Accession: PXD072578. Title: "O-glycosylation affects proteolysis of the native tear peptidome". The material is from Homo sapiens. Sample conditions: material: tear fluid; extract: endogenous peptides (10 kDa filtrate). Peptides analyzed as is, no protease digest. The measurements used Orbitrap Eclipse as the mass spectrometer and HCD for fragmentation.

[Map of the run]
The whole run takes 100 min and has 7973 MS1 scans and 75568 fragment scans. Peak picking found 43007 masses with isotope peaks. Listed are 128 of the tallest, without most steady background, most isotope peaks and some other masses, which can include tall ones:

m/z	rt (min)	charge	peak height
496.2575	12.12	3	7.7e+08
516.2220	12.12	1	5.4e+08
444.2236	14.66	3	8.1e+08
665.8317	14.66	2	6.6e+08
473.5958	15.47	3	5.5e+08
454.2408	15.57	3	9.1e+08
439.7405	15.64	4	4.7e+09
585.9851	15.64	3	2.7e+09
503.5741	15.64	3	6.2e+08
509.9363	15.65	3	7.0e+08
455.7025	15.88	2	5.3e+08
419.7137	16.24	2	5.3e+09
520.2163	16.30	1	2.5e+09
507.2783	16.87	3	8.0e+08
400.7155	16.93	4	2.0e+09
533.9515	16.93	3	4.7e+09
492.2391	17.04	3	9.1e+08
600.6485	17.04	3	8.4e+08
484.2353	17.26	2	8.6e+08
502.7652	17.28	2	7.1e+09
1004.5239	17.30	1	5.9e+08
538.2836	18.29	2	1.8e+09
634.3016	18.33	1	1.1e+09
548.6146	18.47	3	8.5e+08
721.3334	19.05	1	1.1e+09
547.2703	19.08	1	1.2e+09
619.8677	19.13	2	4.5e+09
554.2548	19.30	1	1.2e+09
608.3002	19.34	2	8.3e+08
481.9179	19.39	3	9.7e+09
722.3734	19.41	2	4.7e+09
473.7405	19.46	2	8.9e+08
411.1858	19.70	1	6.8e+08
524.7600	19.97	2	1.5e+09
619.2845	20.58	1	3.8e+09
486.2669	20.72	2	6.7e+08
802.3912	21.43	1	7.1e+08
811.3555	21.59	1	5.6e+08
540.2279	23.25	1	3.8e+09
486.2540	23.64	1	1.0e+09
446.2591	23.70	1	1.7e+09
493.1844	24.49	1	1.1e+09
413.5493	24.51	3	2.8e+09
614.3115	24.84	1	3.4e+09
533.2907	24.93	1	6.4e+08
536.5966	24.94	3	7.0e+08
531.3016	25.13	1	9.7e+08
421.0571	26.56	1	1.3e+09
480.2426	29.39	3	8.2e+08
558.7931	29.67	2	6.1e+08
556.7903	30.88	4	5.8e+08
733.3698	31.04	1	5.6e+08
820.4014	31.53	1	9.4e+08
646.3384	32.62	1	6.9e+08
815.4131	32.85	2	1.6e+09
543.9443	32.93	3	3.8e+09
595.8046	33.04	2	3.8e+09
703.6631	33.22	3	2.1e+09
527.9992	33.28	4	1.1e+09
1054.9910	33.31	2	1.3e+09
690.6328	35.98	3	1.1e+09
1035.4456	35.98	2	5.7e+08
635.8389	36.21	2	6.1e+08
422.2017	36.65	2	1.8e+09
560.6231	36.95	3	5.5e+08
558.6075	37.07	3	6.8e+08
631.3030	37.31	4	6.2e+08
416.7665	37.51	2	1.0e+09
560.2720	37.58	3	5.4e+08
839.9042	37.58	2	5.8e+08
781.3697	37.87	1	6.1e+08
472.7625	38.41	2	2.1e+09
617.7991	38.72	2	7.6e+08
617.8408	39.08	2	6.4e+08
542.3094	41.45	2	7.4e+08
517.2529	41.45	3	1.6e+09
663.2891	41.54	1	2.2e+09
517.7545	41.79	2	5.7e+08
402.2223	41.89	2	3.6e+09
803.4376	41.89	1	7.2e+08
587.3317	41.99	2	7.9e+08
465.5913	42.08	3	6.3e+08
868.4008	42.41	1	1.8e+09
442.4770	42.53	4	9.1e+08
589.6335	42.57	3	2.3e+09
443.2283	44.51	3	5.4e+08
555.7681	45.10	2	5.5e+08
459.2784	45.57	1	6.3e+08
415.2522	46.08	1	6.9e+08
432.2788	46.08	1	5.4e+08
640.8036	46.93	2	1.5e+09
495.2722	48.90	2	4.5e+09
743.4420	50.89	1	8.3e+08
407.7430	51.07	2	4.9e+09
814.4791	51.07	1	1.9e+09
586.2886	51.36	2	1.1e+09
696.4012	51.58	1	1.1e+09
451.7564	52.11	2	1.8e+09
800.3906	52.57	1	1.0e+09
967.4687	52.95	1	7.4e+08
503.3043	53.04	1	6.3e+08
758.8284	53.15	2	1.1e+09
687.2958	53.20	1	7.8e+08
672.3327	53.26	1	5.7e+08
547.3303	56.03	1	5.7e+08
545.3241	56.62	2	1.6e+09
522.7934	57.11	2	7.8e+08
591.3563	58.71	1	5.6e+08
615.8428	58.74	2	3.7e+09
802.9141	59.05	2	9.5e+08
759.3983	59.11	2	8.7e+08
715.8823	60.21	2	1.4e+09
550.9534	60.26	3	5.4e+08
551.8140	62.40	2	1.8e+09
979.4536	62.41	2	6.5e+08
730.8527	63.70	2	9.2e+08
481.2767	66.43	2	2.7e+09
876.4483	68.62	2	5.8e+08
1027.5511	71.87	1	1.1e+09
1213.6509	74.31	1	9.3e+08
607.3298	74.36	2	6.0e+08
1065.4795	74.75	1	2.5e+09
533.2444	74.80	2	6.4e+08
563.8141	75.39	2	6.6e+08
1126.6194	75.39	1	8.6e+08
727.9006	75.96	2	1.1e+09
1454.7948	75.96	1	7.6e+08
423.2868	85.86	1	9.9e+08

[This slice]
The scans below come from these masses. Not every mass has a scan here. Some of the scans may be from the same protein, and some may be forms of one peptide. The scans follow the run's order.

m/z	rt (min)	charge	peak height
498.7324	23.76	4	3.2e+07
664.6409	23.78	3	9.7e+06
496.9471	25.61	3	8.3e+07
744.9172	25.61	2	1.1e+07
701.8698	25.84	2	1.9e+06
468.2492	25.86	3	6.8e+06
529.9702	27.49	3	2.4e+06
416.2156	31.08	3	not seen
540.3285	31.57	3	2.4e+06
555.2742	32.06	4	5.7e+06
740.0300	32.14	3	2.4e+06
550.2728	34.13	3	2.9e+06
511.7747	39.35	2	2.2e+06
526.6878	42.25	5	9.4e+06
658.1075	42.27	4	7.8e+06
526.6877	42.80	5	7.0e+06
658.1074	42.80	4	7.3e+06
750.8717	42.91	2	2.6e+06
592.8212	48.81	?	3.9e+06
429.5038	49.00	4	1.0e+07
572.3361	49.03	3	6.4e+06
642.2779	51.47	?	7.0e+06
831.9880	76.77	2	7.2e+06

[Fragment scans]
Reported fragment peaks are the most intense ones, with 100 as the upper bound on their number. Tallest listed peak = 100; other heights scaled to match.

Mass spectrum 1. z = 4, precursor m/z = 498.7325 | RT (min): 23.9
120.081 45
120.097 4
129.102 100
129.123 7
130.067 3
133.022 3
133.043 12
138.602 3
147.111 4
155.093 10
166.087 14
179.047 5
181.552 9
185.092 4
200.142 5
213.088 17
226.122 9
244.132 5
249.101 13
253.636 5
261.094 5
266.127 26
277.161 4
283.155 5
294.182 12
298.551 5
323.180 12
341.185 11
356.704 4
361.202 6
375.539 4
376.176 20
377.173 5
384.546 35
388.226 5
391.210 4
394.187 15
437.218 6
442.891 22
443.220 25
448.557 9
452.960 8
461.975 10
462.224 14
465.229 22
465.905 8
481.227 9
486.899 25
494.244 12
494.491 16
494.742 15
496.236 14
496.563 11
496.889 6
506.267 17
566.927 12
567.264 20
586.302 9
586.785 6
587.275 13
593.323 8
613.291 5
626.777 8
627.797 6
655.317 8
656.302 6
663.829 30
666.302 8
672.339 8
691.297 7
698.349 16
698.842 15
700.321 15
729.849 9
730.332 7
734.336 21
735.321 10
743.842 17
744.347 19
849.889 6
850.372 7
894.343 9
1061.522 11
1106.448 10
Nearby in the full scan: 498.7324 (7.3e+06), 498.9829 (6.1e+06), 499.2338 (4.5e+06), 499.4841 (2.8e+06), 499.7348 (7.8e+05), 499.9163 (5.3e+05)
Proposed peptide: HQQAKFGRNGSDC(+57.02)PDKF [very strong]
From: Lactotransferrin (LTF, P02788)
Peaks accounted for: imm(F) 120.08, imm(C(cam)) 133.04, y1 166.09, b2-17 249.10, y4(2+) 253.64, b2 266.13, y2-17 277.16, y2 294.18, int PDK 341.19, int FGR 361.20, b10(3+) 375.54, b3-18 376.18, y3-18 391.21, b3 394.19, b12(3+) 442.89, b4 465.23, precursor-18(4+) 494.24, precursor-17(4+) 494.49, precursor-17(4+) 13C 494.74, b13(3+) 496.24, y4 506.27, b15(3+) 566.93, b15(3+) 13C 567.26, b5 593.32, y11(2+) 626.78, b12-17(2+) 655.32, b12(2+) 663.83, y5 666.30, y12-18(2+) 691.30, y12(2+) 700.32, b13-17(2+) 735.32, b13(2+) 743.84, b13(2+) 13C 744.35, b15(2+) 849.89

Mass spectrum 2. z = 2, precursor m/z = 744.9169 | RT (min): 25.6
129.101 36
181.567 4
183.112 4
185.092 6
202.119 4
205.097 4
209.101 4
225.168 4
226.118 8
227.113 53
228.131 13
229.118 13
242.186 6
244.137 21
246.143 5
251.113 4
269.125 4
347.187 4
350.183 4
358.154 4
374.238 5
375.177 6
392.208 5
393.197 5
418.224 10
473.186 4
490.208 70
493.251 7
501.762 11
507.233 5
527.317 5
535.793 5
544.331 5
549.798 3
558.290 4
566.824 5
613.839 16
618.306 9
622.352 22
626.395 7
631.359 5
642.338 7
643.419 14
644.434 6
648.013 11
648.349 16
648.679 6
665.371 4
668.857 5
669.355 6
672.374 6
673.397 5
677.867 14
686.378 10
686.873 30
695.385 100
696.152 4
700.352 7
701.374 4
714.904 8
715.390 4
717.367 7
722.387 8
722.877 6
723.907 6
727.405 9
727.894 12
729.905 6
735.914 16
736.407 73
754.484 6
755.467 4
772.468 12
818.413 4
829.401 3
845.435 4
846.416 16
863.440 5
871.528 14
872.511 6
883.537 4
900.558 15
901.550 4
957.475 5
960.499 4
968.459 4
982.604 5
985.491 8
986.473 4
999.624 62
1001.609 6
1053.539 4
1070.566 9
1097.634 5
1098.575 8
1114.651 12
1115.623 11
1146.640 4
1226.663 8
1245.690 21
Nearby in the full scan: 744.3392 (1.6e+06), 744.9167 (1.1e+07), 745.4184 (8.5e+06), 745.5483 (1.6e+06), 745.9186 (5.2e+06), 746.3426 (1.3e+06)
Proposed peptide: SRMDKVERLKQV [very strong]
From: Lactotransferrin (LTF, P02788)
Peaks accounted for: b2-17 227.11, y2-18 228.13, y2-17 229.12, int LK 242.19, b2 244.14, y2 246.14, a3 347.19, b6-18(2+) 350.18, b3-17 358.15, y3 374.24, b3 375.18, b4-17 473.19, b4 490.21, b8-17(2+) 493.25, b8(2+) 501.76, b9-17(2+) 549.80, b9(2+) 558.29, b10-17(2+) 613.84, b5 618.31, b10(2+) 622.35, y5-17 626.40, y5 643.42, b11-17(2+) 677.87, b11(2+) 686.38, b6-17 700.35, b6 717.37, precursor-18(2+) 735.91, precursor-17(2+) 736.41, y6 772.47, a7 818.41, b7-17 829.40, b7 846.42, y7 871.53, y8-17 982.60, b8-17 985.49, y8 999.62, y9-17 1097.63, b9-17 1098.58, y9 1114.65, b10-17 1226.66, y10 1245.69

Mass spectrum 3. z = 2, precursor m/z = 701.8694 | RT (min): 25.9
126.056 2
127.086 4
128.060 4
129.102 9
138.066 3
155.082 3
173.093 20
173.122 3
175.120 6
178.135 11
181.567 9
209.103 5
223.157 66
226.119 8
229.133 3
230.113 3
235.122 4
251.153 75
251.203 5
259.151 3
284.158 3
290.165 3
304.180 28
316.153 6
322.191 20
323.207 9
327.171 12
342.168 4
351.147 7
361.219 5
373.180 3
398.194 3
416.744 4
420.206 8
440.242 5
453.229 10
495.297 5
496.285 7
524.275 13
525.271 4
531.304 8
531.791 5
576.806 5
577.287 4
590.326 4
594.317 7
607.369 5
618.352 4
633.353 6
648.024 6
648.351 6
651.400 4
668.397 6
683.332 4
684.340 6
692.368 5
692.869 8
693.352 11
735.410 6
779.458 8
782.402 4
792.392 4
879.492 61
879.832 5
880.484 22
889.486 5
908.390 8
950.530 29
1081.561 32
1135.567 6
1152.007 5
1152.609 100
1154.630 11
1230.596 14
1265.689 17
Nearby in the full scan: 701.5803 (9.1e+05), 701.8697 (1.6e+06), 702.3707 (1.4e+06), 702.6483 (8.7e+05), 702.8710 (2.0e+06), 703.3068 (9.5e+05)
Proposed peptide: HLAMAPNHAVVSR [very strong]
From: Lactotransferrin (LTF, P02788)
Peaks accounted for: y1 175.12, a2 223.16, b2 251.15, b3-18 304.18, b3 322.19, y3 361.22, int APNH 420.21, y8(2+) 440.24, b4 453.23, b5 524.28, y11(2+) 576.81, y12(2+) 633.35, y6 668.40, precursor-18(2+) 692.87, precursor-17(2+) 693.35, y8 879.49, y9 950.53, y10 1081.56, y11-17 1135.57, y11 1152.61, y12 1265.69

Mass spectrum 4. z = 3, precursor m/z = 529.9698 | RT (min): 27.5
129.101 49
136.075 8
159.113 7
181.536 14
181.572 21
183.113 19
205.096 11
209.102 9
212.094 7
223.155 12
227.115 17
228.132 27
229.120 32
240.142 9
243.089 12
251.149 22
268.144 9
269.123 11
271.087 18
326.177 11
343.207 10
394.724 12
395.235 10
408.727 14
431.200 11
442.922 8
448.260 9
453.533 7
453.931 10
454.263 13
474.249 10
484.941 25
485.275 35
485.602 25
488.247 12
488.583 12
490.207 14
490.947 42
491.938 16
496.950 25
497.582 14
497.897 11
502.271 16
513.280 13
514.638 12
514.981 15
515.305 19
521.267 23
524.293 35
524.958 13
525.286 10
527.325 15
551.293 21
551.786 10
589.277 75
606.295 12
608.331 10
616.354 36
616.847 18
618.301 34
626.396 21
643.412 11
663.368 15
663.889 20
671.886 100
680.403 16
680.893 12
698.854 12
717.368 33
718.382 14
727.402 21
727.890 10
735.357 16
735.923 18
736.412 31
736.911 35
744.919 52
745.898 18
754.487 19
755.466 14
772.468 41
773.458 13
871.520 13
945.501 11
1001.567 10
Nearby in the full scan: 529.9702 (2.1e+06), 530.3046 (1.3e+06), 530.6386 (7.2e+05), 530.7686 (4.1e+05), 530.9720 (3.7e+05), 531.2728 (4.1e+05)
Compared with scan 2, the neutral mass is about 99.07 Da heavier. The peaks in common include scan 2's y5, y6 and y7. Shifted by that mass: scan 2's b2 to 343.21 (b3 here), b3 to 474.25 (b4 here), b4 to 589.28 (b5 here), b5 to 717.37 (b6 here), b7 to 945.50 (b8 here).
Proposed peptide: VSRMDKVERLKQV [very strong]
From: Lactotransferrin (LTF, P02788)
Peaks accounted for: a2 159.11, y2-18 228.13, y2-17 229.12, b3-17 326.18, b3 343.21, b7(2+) 408.73, b4 474.25, int SRMD 490.21, y12(3+) 496.95, precursor-17(3+) 524.29, b9(2+) 551.29, b5 589.28, y5-17 626.40, y5 643.41, b11-17(2+) 663.37, b11(2+) 671.89, b6 717.37, b12-17(2+) 727.40, b12(2+) 735.92, y12-17(2+) 736.41, y12-17(2+) 13C 736.91, y12(2+) 744.92, y6 772.47, y7 871.52, b8 945.50

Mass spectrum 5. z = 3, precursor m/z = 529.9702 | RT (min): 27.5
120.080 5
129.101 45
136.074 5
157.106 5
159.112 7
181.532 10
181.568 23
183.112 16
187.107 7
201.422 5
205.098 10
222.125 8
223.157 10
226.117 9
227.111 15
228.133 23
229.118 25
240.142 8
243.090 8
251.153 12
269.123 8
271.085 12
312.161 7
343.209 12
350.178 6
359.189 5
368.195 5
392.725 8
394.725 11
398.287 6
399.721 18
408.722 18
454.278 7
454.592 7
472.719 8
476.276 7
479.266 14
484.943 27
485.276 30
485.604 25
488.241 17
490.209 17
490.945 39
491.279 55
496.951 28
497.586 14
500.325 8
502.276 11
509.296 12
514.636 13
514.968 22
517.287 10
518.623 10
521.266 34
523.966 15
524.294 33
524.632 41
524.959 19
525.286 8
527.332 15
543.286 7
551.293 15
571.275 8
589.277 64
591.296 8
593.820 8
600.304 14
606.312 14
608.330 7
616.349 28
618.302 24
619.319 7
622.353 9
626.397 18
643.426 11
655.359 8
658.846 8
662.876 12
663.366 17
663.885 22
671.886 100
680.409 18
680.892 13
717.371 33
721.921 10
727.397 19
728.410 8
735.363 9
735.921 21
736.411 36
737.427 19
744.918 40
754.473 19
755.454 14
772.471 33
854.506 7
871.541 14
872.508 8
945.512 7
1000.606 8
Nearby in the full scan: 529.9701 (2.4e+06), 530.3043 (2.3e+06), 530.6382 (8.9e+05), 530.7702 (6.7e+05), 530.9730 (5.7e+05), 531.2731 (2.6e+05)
The same precursor as scan 4 and at about the same time. Recurring here: that scan's b7(2+), b9(2+), b11(2+), b12(2+), y5, y6, y12(2+) and y12(3+).
Proposed peptide: VSRMDKVERLKQV [very strong]
From: Lactotransferrin (LTF, P02788)
Peaks accounted for: a2 159.11, b2 187.11, y2-18 228.13, y2-17 229.12, b3 343.21, b6-18(2+) 350.18, b6(2+) 359.19, int RLK 398.29, b7-18(2+) 399.72, b7(2+) 408.72, int SRMD 490.21, y12(3+) 496.95, y8(2+) 500.33, precursor-18(3+) 523.97, precursor-17(3+) 524.29, precursor-17(3+) 13C 524.63, int ERLK 527.33, b9(2+) 551.29, b5-18 571.28, b5 589.28, y5-17 626.40, y5 643.43, b11-18(2+) 662.88, b11-17(2+) 663.37, b11(2+) 671.89, b6 717.37, b12-17(2+) 727.40, b12(2+) 735.92, y12-17(2+) 736.41, y12(2+) 744.92, y6-17 755.45, y6 772.47, y7-17 854.51, y7 871.54

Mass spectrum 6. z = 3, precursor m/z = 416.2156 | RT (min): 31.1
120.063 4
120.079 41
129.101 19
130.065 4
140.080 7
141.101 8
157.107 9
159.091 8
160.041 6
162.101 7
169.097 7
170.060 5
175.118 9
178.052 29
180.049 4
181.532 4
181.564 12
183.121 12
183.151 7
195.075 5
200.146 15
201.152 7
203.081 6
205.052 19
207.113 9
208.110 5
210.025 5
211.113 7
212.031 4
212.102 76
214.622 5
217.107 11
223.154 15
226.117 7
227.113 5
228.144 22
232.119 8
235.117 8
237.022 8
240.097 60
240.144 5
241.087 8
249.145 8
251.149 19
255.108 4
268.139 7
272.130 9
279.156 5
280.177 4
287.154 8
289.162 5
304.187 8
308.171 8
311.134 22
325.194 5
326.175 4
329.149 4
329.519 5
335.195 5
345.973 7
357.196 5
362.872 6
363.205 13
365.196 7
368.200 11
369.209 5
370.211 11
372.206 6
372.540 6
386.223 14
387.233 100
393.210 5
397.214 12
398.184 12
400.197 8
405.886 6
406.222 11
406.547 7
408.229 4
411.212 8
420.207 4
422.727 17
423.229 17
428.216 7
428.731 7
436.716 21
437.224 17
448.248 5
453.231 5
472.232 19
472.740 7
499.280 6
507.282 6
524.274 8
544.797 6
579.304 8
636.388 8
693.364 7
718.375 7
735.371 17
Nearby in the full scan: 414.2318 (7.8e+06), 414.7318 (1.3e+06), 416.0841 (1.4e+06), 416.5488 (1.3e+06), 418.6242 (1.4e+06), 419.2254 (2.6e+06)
Against scan 3, this peptide measures about 156.10 Da lighter. The peaks in common include that scan's b2, b4 and b5.
Proposed peptide: HLAMAPNHAVVS [strong]
From: Lactotransferrin (LTF, P02788)
Peaks accounted for: a2 223.15, b4(2+) 227.11, b2 251.15, y3 304.19, b8(2+) 436.72, b4 453.23, b9(2+) 472.23, b5 524.27, b7 735.37

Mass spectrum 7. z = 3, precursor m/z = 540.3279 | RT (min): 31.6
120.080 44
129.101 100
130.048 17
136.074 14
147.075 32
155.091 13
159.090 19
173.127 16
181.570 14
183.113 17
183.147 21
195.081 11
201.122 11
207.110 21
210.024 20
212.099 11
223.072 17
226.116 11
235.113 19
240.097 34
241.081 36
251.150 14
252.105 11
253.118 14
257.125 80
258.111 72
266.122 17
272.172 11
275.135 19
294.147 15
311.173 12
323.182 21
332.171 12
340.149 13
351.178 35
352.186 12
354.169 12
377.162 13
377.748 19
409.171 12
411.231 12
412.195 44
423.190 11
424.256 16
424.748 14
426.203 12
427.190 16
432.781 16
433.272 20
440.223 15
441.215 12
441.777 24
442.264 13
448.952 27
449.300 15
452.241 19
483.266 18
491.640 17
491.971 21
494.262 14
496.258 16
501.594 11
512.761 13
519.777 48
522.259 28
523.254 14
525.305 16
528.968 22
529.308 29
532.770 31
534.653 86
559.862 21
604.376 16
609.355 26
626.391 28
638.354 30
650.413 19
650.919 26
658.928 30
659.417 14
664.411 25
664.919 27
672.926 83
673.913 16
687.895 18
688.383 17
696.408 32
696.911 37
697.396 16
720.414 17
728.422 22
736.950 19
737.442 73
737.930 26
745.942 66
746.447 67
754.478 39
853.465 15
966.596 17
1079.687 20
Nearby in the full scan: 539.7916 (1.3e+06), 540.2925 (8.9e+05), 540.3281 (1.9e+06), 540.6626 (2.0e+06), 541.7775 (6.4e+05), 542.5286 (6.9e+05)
Proposed peptide: KVERLKQVLLHQQ [very strong]
From: Lactotransferrin (LTF, P02788)
Peaks accounted for: y1-17 130.05, y1 147.08, y2-18 257.13, y2-17 258.11, y2 275.14, y5-17(2+) 311.17, b6(2+) 377.75, y3 412.20, b7-18(2+) 432.78, b7-17(2+) 433.27, b7(2+) 441.78, precursor-17(3+) 534.65, b5 626.39, y5 638.35, b11-17(2+) 664.41, b11-17(2+) 13C 664.92, b11(2+) 672.93, y11-17(2+) 687.90, y11(2+) 696.41, y11(2+) 13C 696.91, y6-17 720.41, b12(2+) 736.95, y6 737.44, y12(2+) 745.94, y12(2+) 13C 746.45, b6 754.48

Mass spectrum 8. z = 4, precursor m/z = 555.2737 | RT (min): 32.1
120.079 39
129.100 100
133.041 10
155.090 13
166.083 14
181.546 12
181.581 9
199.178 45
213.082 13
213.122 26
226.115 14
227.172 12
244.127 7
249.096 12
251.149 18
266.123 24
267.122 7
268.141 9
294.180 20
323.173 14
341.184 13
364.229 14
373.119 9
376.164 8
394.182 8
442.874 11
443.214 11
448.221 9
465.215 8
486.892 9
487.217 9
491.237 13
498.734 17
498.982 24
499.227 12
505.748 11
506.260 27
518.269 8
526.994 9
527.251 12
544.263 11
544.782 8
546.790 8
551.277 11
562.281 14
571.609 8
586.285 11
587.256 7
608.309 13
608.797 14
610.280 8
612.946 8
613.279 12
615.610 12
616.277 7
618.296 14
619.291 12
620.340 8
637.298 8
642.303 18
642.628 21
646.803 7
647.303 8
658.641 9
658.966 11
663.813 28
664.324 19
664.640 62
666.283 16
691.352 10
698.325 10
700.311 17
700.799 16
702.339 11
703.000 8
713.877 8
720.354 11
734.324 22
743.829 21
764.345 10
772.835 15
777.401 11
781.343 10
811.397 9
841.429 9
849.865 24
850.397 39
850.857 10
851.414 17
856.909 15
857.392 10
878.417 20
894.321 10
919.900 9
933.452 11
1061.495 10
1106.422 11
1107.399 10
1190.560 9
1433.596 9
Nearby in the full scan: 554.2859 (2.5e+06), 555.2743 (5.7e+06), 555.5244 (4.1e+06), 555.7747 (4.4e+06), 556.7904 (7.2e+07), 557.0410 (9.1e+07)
Compared with scan 1, this peptide measures about 226.16 Da heavier. The peaks in common include scan 1's y1, y2, y4 and y12(2+). Moved by the same mass, divided by the ion's charge: that scan's b3 to 620.34 (b5 here), b12(3+) to 518.27 (b14(3+) here), b13(2+) to 856.91 (b15(2+) here), b15(3+) to 642.30 (b17(3+) here).
Proposed peptide: LLHQQAKFGRNGSDC(+57.02)PDKF [very strong]
From: Lactotransferrin (LTF, P02788)
Peaks accounted for: imm(F) 120.08, imm(C(cam)) 133.04, y1 166.08, a2 199.18, b2 227.17, y2 294.18, b3 364.23, int HQQ 394.18, int HQQA 465.22, y4 506.26, b14(3+) 518.27, b15(3+) 571.61, b5 620.34, b17(3+) 642.30, y17(3+) 664.64, y5 666.28, y12(2+) 700.31, y18(3+) 702.34, y13(2+) 764.35, b15(2+) 856.91

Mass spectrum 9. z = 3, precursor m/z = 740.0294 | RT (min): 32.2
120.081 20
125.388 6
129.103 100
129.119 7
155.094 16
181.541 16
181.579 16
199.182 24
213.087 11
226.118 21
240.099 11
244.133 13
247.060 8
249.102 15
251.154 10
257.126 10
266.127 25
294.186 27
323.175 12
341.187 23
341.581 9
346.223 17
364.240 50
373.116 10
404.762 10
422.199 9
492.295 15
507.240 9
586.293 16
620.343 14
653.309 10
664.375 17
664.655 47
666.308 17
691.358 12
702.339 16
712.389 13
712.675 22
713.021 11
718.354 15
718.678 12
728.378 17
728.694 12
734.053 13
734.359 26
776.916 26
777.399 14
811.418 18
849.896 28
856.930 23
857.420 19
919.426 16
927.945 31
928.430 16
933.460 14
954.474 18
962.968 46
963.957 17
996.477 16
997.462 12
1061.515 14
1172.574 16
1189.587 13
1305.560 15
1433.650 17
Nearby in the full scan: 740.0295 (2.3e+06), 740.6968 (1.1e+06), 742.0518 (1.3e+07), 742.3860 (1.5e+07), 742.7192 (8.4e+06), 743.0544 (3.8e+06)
Relative to scan 1, the neutral mass is about 226.17 Da heavier. The peaks in common include that scan's y2 and y5. Shifted by that mass, divided by the ion's charge: that scan's b2 to 492.30 (b4 here), b12(2+) to 776.92 (b14(2+) here), b13(2+) to 856.93 (b15(2+) here), b15(2+) to 962.97 (b17(2+) here).
Proposed peptide: LLHQQAKFGRNGSDC(+57.02)PDKF [strong]
From: Lactotransferrin (LTF, P02788)
Peaks accounted for: imm(F) 120.08, a2 199.18, y2 294.19, int PDK 341.19, b3-18 346.22, b3 364.24, b4 492.30, y17(3+) 664.66, y5 666.31, precursor-17(3+) 734.36, b14(2+) 776.92, b15(2+) 856.93, y16-17(2+) 919.43, y16(2+) 927.95, b17(2+) 962.97, y17(2+) 996.48

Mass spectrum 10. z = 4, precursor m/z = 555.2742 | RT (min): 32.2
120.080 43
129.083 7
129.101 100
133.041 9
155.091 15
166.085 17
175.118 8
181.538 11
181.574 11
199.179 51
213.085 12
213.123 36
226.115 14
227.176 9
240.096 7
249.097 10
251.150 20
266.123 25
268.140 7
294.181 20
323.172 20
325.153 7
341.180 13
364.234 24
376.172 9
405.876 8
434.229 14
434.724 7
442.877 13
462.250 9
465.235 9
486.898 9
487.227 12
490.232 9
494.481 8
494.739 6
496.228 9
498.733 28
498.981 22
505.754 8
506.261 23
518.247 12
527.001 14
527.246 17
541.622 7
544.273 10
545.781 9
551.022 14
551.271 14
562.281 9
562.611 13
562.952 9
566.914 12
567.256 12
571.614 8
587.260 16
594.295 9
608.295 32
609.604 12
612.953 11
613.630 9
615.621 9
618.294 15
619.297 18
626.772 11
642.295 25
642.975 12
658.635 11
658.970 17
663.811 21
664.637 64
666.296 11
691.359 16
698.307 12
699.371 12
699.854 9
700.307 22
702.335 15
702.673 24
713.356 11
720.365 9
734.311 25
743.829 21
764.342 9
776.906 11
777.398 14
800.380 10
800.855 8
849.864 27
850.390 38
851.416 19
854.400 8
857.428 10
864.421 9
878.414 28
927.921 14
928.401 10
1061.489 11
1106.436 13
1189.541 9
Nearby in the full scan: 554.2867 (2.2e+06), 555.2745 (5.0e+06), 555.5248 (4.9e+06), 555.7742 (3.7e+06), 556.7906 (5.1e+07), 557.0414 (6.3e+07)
The same neutral mass as scan 9, in a different charge state and at about the same time. Recurring here: scan 9's b3, b14(2+), y2 and y5.
Proposed peptide: LLHQQAKFGRNGSDC(+57.02)PDKF [very strong]
From: Lactotransferrin (LTF, P02788)
Peaks accounted for: imm(F) 120.08, imm(C(cam)) 133.04, y1 166.09, a2 199.18, b2 227.18, y2 294.18, int PDK 341.18, b3 364.23, y17(4+) 498.73, y17(4+) 13C 498.98, y4 506.26, y18(4+) 527.00, precursor-17(4+) 551.02, precursor-17(4+) 13C 551.27, b15(3+) 571.61, y11(2+) 626.77, b17(3+) 642.30, y17(3+) 664.64, y5 666.30, y12(2+) 700.31, y18(3+) 702.34, y18(3+) 13C 702.67, y13(2+) 764.34, b14(2+) 776.91, y16(2+) 927.92

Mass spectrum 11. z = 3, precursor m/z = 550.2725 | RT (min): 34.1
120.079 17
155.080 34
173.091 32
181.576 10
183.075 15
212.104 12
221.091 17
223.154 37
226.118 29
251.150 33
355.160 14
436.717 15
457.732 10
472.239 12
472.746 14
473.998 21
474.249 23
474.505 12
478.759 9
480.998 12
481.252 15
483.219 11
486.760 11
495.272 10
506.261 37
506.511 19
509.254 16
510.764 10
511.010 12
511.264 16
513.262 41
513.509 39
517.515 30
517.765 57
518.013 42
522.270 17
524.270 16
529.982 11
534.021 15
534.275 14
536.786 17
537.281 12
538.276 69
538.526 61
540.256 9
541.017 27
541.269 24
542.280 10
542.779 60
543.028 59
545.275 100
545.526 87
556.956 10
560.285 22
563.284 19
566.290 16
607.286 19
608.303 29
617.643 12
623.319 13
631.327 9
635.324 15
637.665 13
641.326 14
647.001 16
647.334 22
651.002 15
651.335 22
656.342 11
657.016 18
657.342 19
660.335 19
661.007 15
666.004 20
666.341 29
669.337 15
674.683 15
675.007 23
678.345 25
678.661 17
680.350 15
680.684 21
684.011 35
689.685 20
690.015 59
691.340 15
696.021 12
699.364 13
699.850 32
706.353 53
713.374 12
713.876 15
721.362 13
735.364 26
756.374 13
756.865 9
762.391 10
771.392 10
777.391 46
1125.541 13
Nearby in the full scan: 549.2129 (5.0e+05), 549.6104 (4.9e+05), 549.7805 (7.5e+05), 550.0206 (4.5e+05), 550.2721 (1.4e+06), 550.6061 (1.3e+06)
Against scan 3, the neutral mass is about 246.07 Da heavier. Recurring here: scan 3's b2 and b5. Moved by the same mass, divided by the ion's charge: scan 3's y3 to 607.29 (y5 here), y8 to 1125.54 (y10 here), y8(2+) to 563.28 (y10(2+) here), y12(2+) to 756.37 (y14(2+) here).
Proposed peptide: HLAMAPNHAVVSRMD [very strong]
From: Lactotransferrin (LTF, P02788)
Peaks accounted for: a2 223.15, b2 251.15, b8(2+) 436.72, y8(2+) 457.73, b9(2+) 472.24, b5-18 506.26, b10-17(2+) 513.26, b5 524.27, y10(2+) 563.28, y5 607.29, y6 706.35, b7 735.36, y14(2+) 756.37, y7 777.39, y10 1125.54

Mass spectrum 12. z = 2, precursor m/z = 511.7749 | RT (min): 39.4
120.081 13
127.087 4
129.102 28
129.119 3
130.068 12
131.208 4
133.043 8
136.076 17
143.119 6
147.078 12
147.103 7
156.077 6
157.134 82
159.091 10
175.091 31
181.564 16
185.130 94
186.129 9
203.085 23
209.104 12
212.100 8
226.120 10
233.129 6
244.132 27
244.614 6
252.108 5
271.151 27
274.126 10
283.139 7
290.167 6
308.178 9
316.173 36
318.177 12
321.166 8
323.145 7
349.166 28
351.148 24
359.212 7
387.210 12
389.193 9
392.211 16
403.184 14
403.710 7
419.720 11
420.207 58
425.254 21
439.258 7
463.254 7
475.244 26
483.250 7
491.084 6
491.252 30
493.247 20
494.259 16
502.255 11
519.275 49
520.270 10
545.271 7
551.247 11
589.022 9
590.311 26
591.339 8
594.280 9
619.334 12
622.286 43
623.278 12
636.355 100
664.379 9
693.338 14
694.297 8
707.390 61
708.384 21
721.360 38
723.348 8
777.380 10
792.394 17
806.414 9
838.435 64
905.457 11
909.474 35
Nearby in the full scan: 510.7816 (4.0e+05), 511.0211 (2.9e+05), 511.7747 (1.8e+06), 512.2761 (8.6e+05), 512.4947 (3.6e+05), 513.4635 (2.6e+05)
Proposed peptide: LAMAPNHAVV [very strong]
From: Lactotransferrin (LTF, P02788)
Peaks accounted for: a2 157.13, b2 185.13, int AMA 274.13, b3 316.17, int PNH 349.17, b4 387.21, b8(2+) 403.71, y8(2+) 419.72, y4 425.25, int PNHAV 519.28, y6-17 619.33, y6 636.36, y7 707.39, b8 806.41, y8 838.44, y9 909.47

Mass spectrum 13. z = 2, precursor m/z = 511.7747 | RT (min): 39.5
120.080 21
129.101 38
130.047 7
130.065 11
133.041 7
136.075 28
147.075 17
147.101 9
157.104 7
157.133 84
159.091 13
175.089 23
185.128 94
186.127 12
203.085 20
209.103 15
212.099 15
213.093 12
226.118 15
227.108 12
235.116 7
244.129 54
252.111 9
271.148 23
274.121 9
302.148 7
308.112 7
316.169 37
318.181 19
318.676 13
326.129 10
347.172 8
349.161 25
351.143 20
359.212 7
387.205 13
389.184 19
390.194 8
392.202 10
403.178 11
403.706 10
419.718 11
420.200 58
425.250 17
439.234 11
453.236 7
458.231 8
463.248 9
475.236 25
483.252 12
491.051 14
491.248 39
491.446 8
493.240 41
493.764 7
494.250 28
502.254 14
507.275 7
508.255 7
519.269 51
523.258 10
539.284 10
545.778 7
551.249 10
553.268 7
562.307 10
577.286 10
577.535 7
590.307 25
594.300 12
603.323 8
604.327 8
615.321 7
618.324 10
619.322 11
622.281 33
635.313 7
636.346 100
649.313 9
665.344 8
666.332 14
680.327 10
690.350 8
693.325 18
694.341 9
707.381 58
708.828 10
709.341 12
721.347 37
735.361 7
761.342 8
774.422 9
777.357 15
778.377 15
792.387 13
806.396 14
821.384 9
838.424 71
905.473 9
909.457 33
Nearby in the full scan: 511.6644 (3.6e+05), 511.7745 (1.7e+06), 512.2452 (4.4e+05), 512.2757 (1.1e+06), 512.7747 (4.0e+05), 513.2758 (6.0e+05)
The same precursor as scan 12 and at about the same time. The peaks in common include scan 12's b8, b8(2+), y4, y6, y7, y8, y8(2+) and y9.
Proposed peptide: LAMAPNHAVV [very strong]
From: Lactotransferrin (LTF, P02788)
Peaks accounted for: a2 157.13, b2 185.13, int AMA 274.12, b3 316.17, y6(2+) 318.68, int PNH 349.16, a4 359.21, b4 387.21, b8(2+) 403.71, y8(2+) 419.72, int APNH 420.20, y4 425.25, b9(2+) 453.24, int PNHAV 519.27, y6-17 619.32, y6 636.35, y7-17 690.35, y7 707.38, b7 735.36, b8 806.40, y8-17 821.38, y8 838.42, b9 905.47, y9 909.46

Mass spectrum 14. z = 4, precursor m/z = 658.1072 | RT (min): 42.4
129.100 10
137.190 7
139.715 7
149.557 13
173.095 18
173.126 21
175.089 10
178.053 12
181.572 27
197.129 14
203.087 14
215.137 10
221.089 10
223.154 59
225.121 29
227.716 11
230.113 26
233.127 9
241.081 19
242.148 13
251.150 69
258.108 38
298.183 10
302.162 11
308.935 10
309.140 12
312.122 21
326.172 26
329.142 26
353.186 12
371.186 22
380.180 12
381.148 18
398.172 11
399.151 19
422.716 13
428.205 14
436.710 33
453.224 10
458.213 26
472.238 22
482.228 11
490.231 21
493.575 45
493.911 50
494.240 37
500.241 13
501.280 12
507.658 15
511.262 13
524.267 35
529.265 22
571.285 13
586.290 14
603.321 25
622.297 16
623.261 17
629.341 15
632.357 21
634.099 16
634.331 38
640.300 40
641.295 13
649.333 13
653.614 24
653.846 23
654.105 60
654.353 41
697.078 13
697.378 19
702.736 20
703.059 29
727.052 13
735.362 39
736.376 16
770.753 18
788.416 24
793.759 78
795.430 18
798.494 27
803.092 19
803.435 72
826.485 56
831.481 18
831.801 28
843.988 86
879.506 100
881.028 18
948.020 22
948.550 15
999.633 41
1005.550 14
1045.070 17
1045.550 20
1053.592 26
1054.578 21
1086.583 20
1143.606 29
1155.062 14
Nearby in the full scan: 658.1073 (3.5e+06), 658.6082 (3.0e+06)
Relative to scan 11, this peptide measures about 980.60 Da heavier. Recurring here: that scan's b2, b5, b7, b8(2+) and b9(2+). Shifted by that mass, divided by the ion's charge: scan 11's y8(2+) to 948.02 (y16(2+) here), y10(2+) to 1053.59 (y18(2+) here).
Proposed peptide: HLAMAPNHAVVSRMDKVERLKQV [strong]
From: Lactotransferrin (LTF, P02788)
Peaks accounted for: a2 223.15, b2 251.15, b6-18(2+) 302.16, b8-17(2+) 428.21, b8(2+) 436.71, b4 453.22, b9(2+) 472.24, b5 524.27, y16(3+) 632.36, precursor-18(4+) 653.61, precursor-17(4+) 653.85, y18(3+) 702.74, b7 735.36, y21(3+) 793.76, b21(3+) 795.43, y14(2+) 843.99, y15(2+) 879.51, y16(2+) 948.02, y8 999.63, y18-17(2+) 1045.07, y18(2+) 1053.59

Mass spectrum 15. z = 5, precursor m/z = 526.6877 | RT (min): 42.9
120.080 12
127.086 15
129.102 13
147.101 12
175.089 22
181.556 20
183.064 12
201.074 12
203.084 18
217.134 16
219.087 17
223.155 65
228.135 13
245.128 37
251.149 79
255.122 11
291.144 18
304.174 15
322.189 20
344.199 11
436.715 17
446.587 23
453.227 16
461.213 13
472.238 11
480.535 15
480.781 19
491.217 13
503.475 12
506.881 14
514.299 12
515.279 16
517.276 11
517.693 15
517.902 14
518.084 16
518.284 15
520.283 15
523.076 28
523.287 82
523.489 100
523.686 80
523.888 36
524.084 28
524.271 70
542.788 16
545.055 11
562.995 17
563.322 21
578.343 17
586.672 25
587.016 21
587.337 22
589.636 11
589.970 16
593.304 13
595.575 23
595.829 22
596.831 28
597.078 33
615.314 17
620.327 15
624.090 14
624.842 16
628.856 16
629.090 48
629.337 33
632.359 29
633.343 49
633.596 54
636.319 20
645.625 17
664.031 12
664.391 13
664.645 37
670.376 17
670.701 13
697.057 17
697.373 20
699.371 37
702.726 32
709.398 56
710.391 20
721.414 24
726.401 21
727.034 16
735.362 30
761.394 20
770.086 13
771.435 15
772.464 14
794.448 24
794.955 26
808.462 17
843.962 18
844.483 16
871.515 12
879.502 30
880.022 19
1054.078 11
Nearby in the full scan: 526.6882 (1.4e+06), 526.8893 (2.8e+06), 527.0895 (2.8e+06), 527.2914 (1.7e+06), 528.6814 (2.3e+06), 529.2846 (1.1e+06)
The same neutral mass as scan 14, in a different charge state. The peaks in common include that scan's b4, b5, b7, b8(2+), b9(2+), y15(2+), y16(3+) and y18(3+).
Proposed peptide: HLAMAPNHAVVSRMDKVERLKQV [strong]
From: Lactotransferrin (LTF, P02788)
Peaks accounted for: a2 223.16, y2-18 228.14, b2 251.15, b3-18 304.17, b3 322.19, b8(2+) 436.72, b4 453.23, b9(2+) 472.24, precursor-17(5+) 523.29, precursor-17(5+) 13C 523.49, precursor-17(5+) 13C2 523.69, precursor-17(5+) 13C3 523.89, b5 524.27, y14(3+) 563.00, y15(3+) 586.67, y16(3+) 632.36, y17(3+) 670.38, y18(3+) 702.73, y19(3+) 726.40, b7 735.36, y20(3+) 770.09, y6 772.46, y13(2+) 794.45, y13(2+) 13C 794.96, y15(2+) 879.50

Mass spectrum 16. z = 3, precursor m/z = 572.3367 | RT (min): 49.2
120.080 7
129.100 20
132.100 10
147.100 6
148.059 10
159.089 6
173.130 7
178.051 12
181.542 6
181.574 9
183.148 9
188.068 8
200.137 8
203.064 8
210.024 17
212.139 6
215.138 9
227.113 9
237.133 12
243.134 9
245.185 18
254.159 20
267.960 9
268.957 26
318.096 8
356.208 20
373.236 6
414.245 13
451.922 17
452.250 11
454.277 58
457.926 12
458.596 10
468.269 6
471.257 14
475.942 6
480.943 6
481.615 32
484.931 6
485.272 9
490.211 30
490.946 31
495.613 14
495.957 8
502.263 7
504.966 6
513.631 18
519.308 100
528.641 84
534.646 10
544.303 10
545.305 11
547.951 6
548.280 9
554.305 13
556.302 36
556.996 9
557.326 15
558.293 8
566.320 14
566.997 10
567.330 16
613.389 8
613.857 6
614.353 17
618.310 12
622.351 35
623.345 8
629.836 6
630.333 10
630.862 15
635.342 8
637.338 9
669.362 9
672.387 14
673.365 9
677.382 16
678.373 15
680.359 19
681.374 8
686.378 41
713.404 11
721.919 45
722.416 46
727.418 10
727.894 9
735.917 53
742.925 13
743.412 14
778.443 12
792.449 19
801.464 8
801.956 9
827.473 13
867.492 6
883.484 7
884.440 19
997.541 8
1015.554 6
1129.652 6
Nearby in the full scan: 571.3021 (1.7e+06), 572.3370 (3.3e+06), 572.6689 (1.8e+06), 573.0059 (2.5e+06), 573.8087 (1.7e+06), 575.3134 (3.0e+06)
Relative to scan 2, the neutral mass is about 226.17 Da heavier. Shared peaks include that scan's b4, b5, b9(2+), b10(2+) and b11(2+).
Proposed peptide: SRMDKVERLKQVLL [very strong]
From: Lactotransferrin (LTF, P02788)
Peaks accounted for: y1 132.10, b2-17 227.11, y2 245.19, b4 490.21, b9(2+) 558.29, b5 618.31, b10(2+) 622.35, b11-18(2+) 677.38, b11(2+) 686.38, y12-18(2+) 727.42, b12(2+) 735.92, b13(2+) 792.45

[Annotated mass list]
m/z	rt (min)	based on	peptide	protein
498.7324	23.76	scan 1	HQQAKFGRNGSDC(+57.02)PDKF	LTF
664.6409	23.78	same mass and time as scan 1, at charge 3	HQQAKFGRNGSDC(+57.02)PDKF	LTF
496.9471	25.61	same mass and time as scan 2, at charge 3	SRMDKVERLKQV	LTF
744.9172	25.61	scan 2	SRMDKVERLKQV	LTF
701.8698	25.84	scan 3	HLAMAPNHAVVSR	LTF
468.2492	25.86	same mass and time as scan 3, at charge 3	HLAMAPNHAVVSR	LTF
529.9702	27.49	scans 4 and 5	VSRMDKVERLKQV	LTF
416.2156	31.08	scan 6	HLAMAPNHAVVS	LTF
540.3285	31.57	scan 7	KVERLKQVLLHQQ	LTF
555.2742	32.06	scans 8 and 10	LLHQQAKFGRNGSDC(+57.02)PDKF	LTF
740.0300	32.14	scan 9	LLHQQAKFGRNGSDC(+57.02)PDKF	LTF
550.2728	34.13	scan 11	HLAMAPNHAVVSRMD	LTF
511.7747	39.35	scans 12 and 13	LAMAPNHAVV	LTF
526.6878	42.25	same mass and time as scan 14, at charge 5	HLAMAPNHAVVSRMDKVERLKQV	LTF
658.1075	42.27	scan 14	HLAMAPNHAVVSRMDKVERLKQV	LTF
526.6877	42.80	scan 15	HLAMAPNHAVVSRMDKVERLKQV	LTF
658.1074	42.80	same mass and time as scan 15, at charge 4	HLAMAPNHAVVSRMDKVERLKQV	LTF
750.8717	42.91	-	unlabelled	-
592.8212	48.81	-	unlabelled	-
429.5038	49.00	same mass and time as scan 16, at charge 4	SRMDKVERLKQVLL	LTF
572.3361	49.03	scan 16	SRMDKVERLKQVLL	LTF
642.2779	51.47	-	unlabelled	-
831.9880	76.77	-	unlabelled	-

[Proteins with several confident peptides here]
- Scans 1, 2, 3, 4, 5, 6, 7, 8, 9, 10, 11, 12, 13, 14, 15 and 16: 11 peptides of Lactotransferrin (LTF, P02788). These scans cover residues 609-650 of its 710 residues.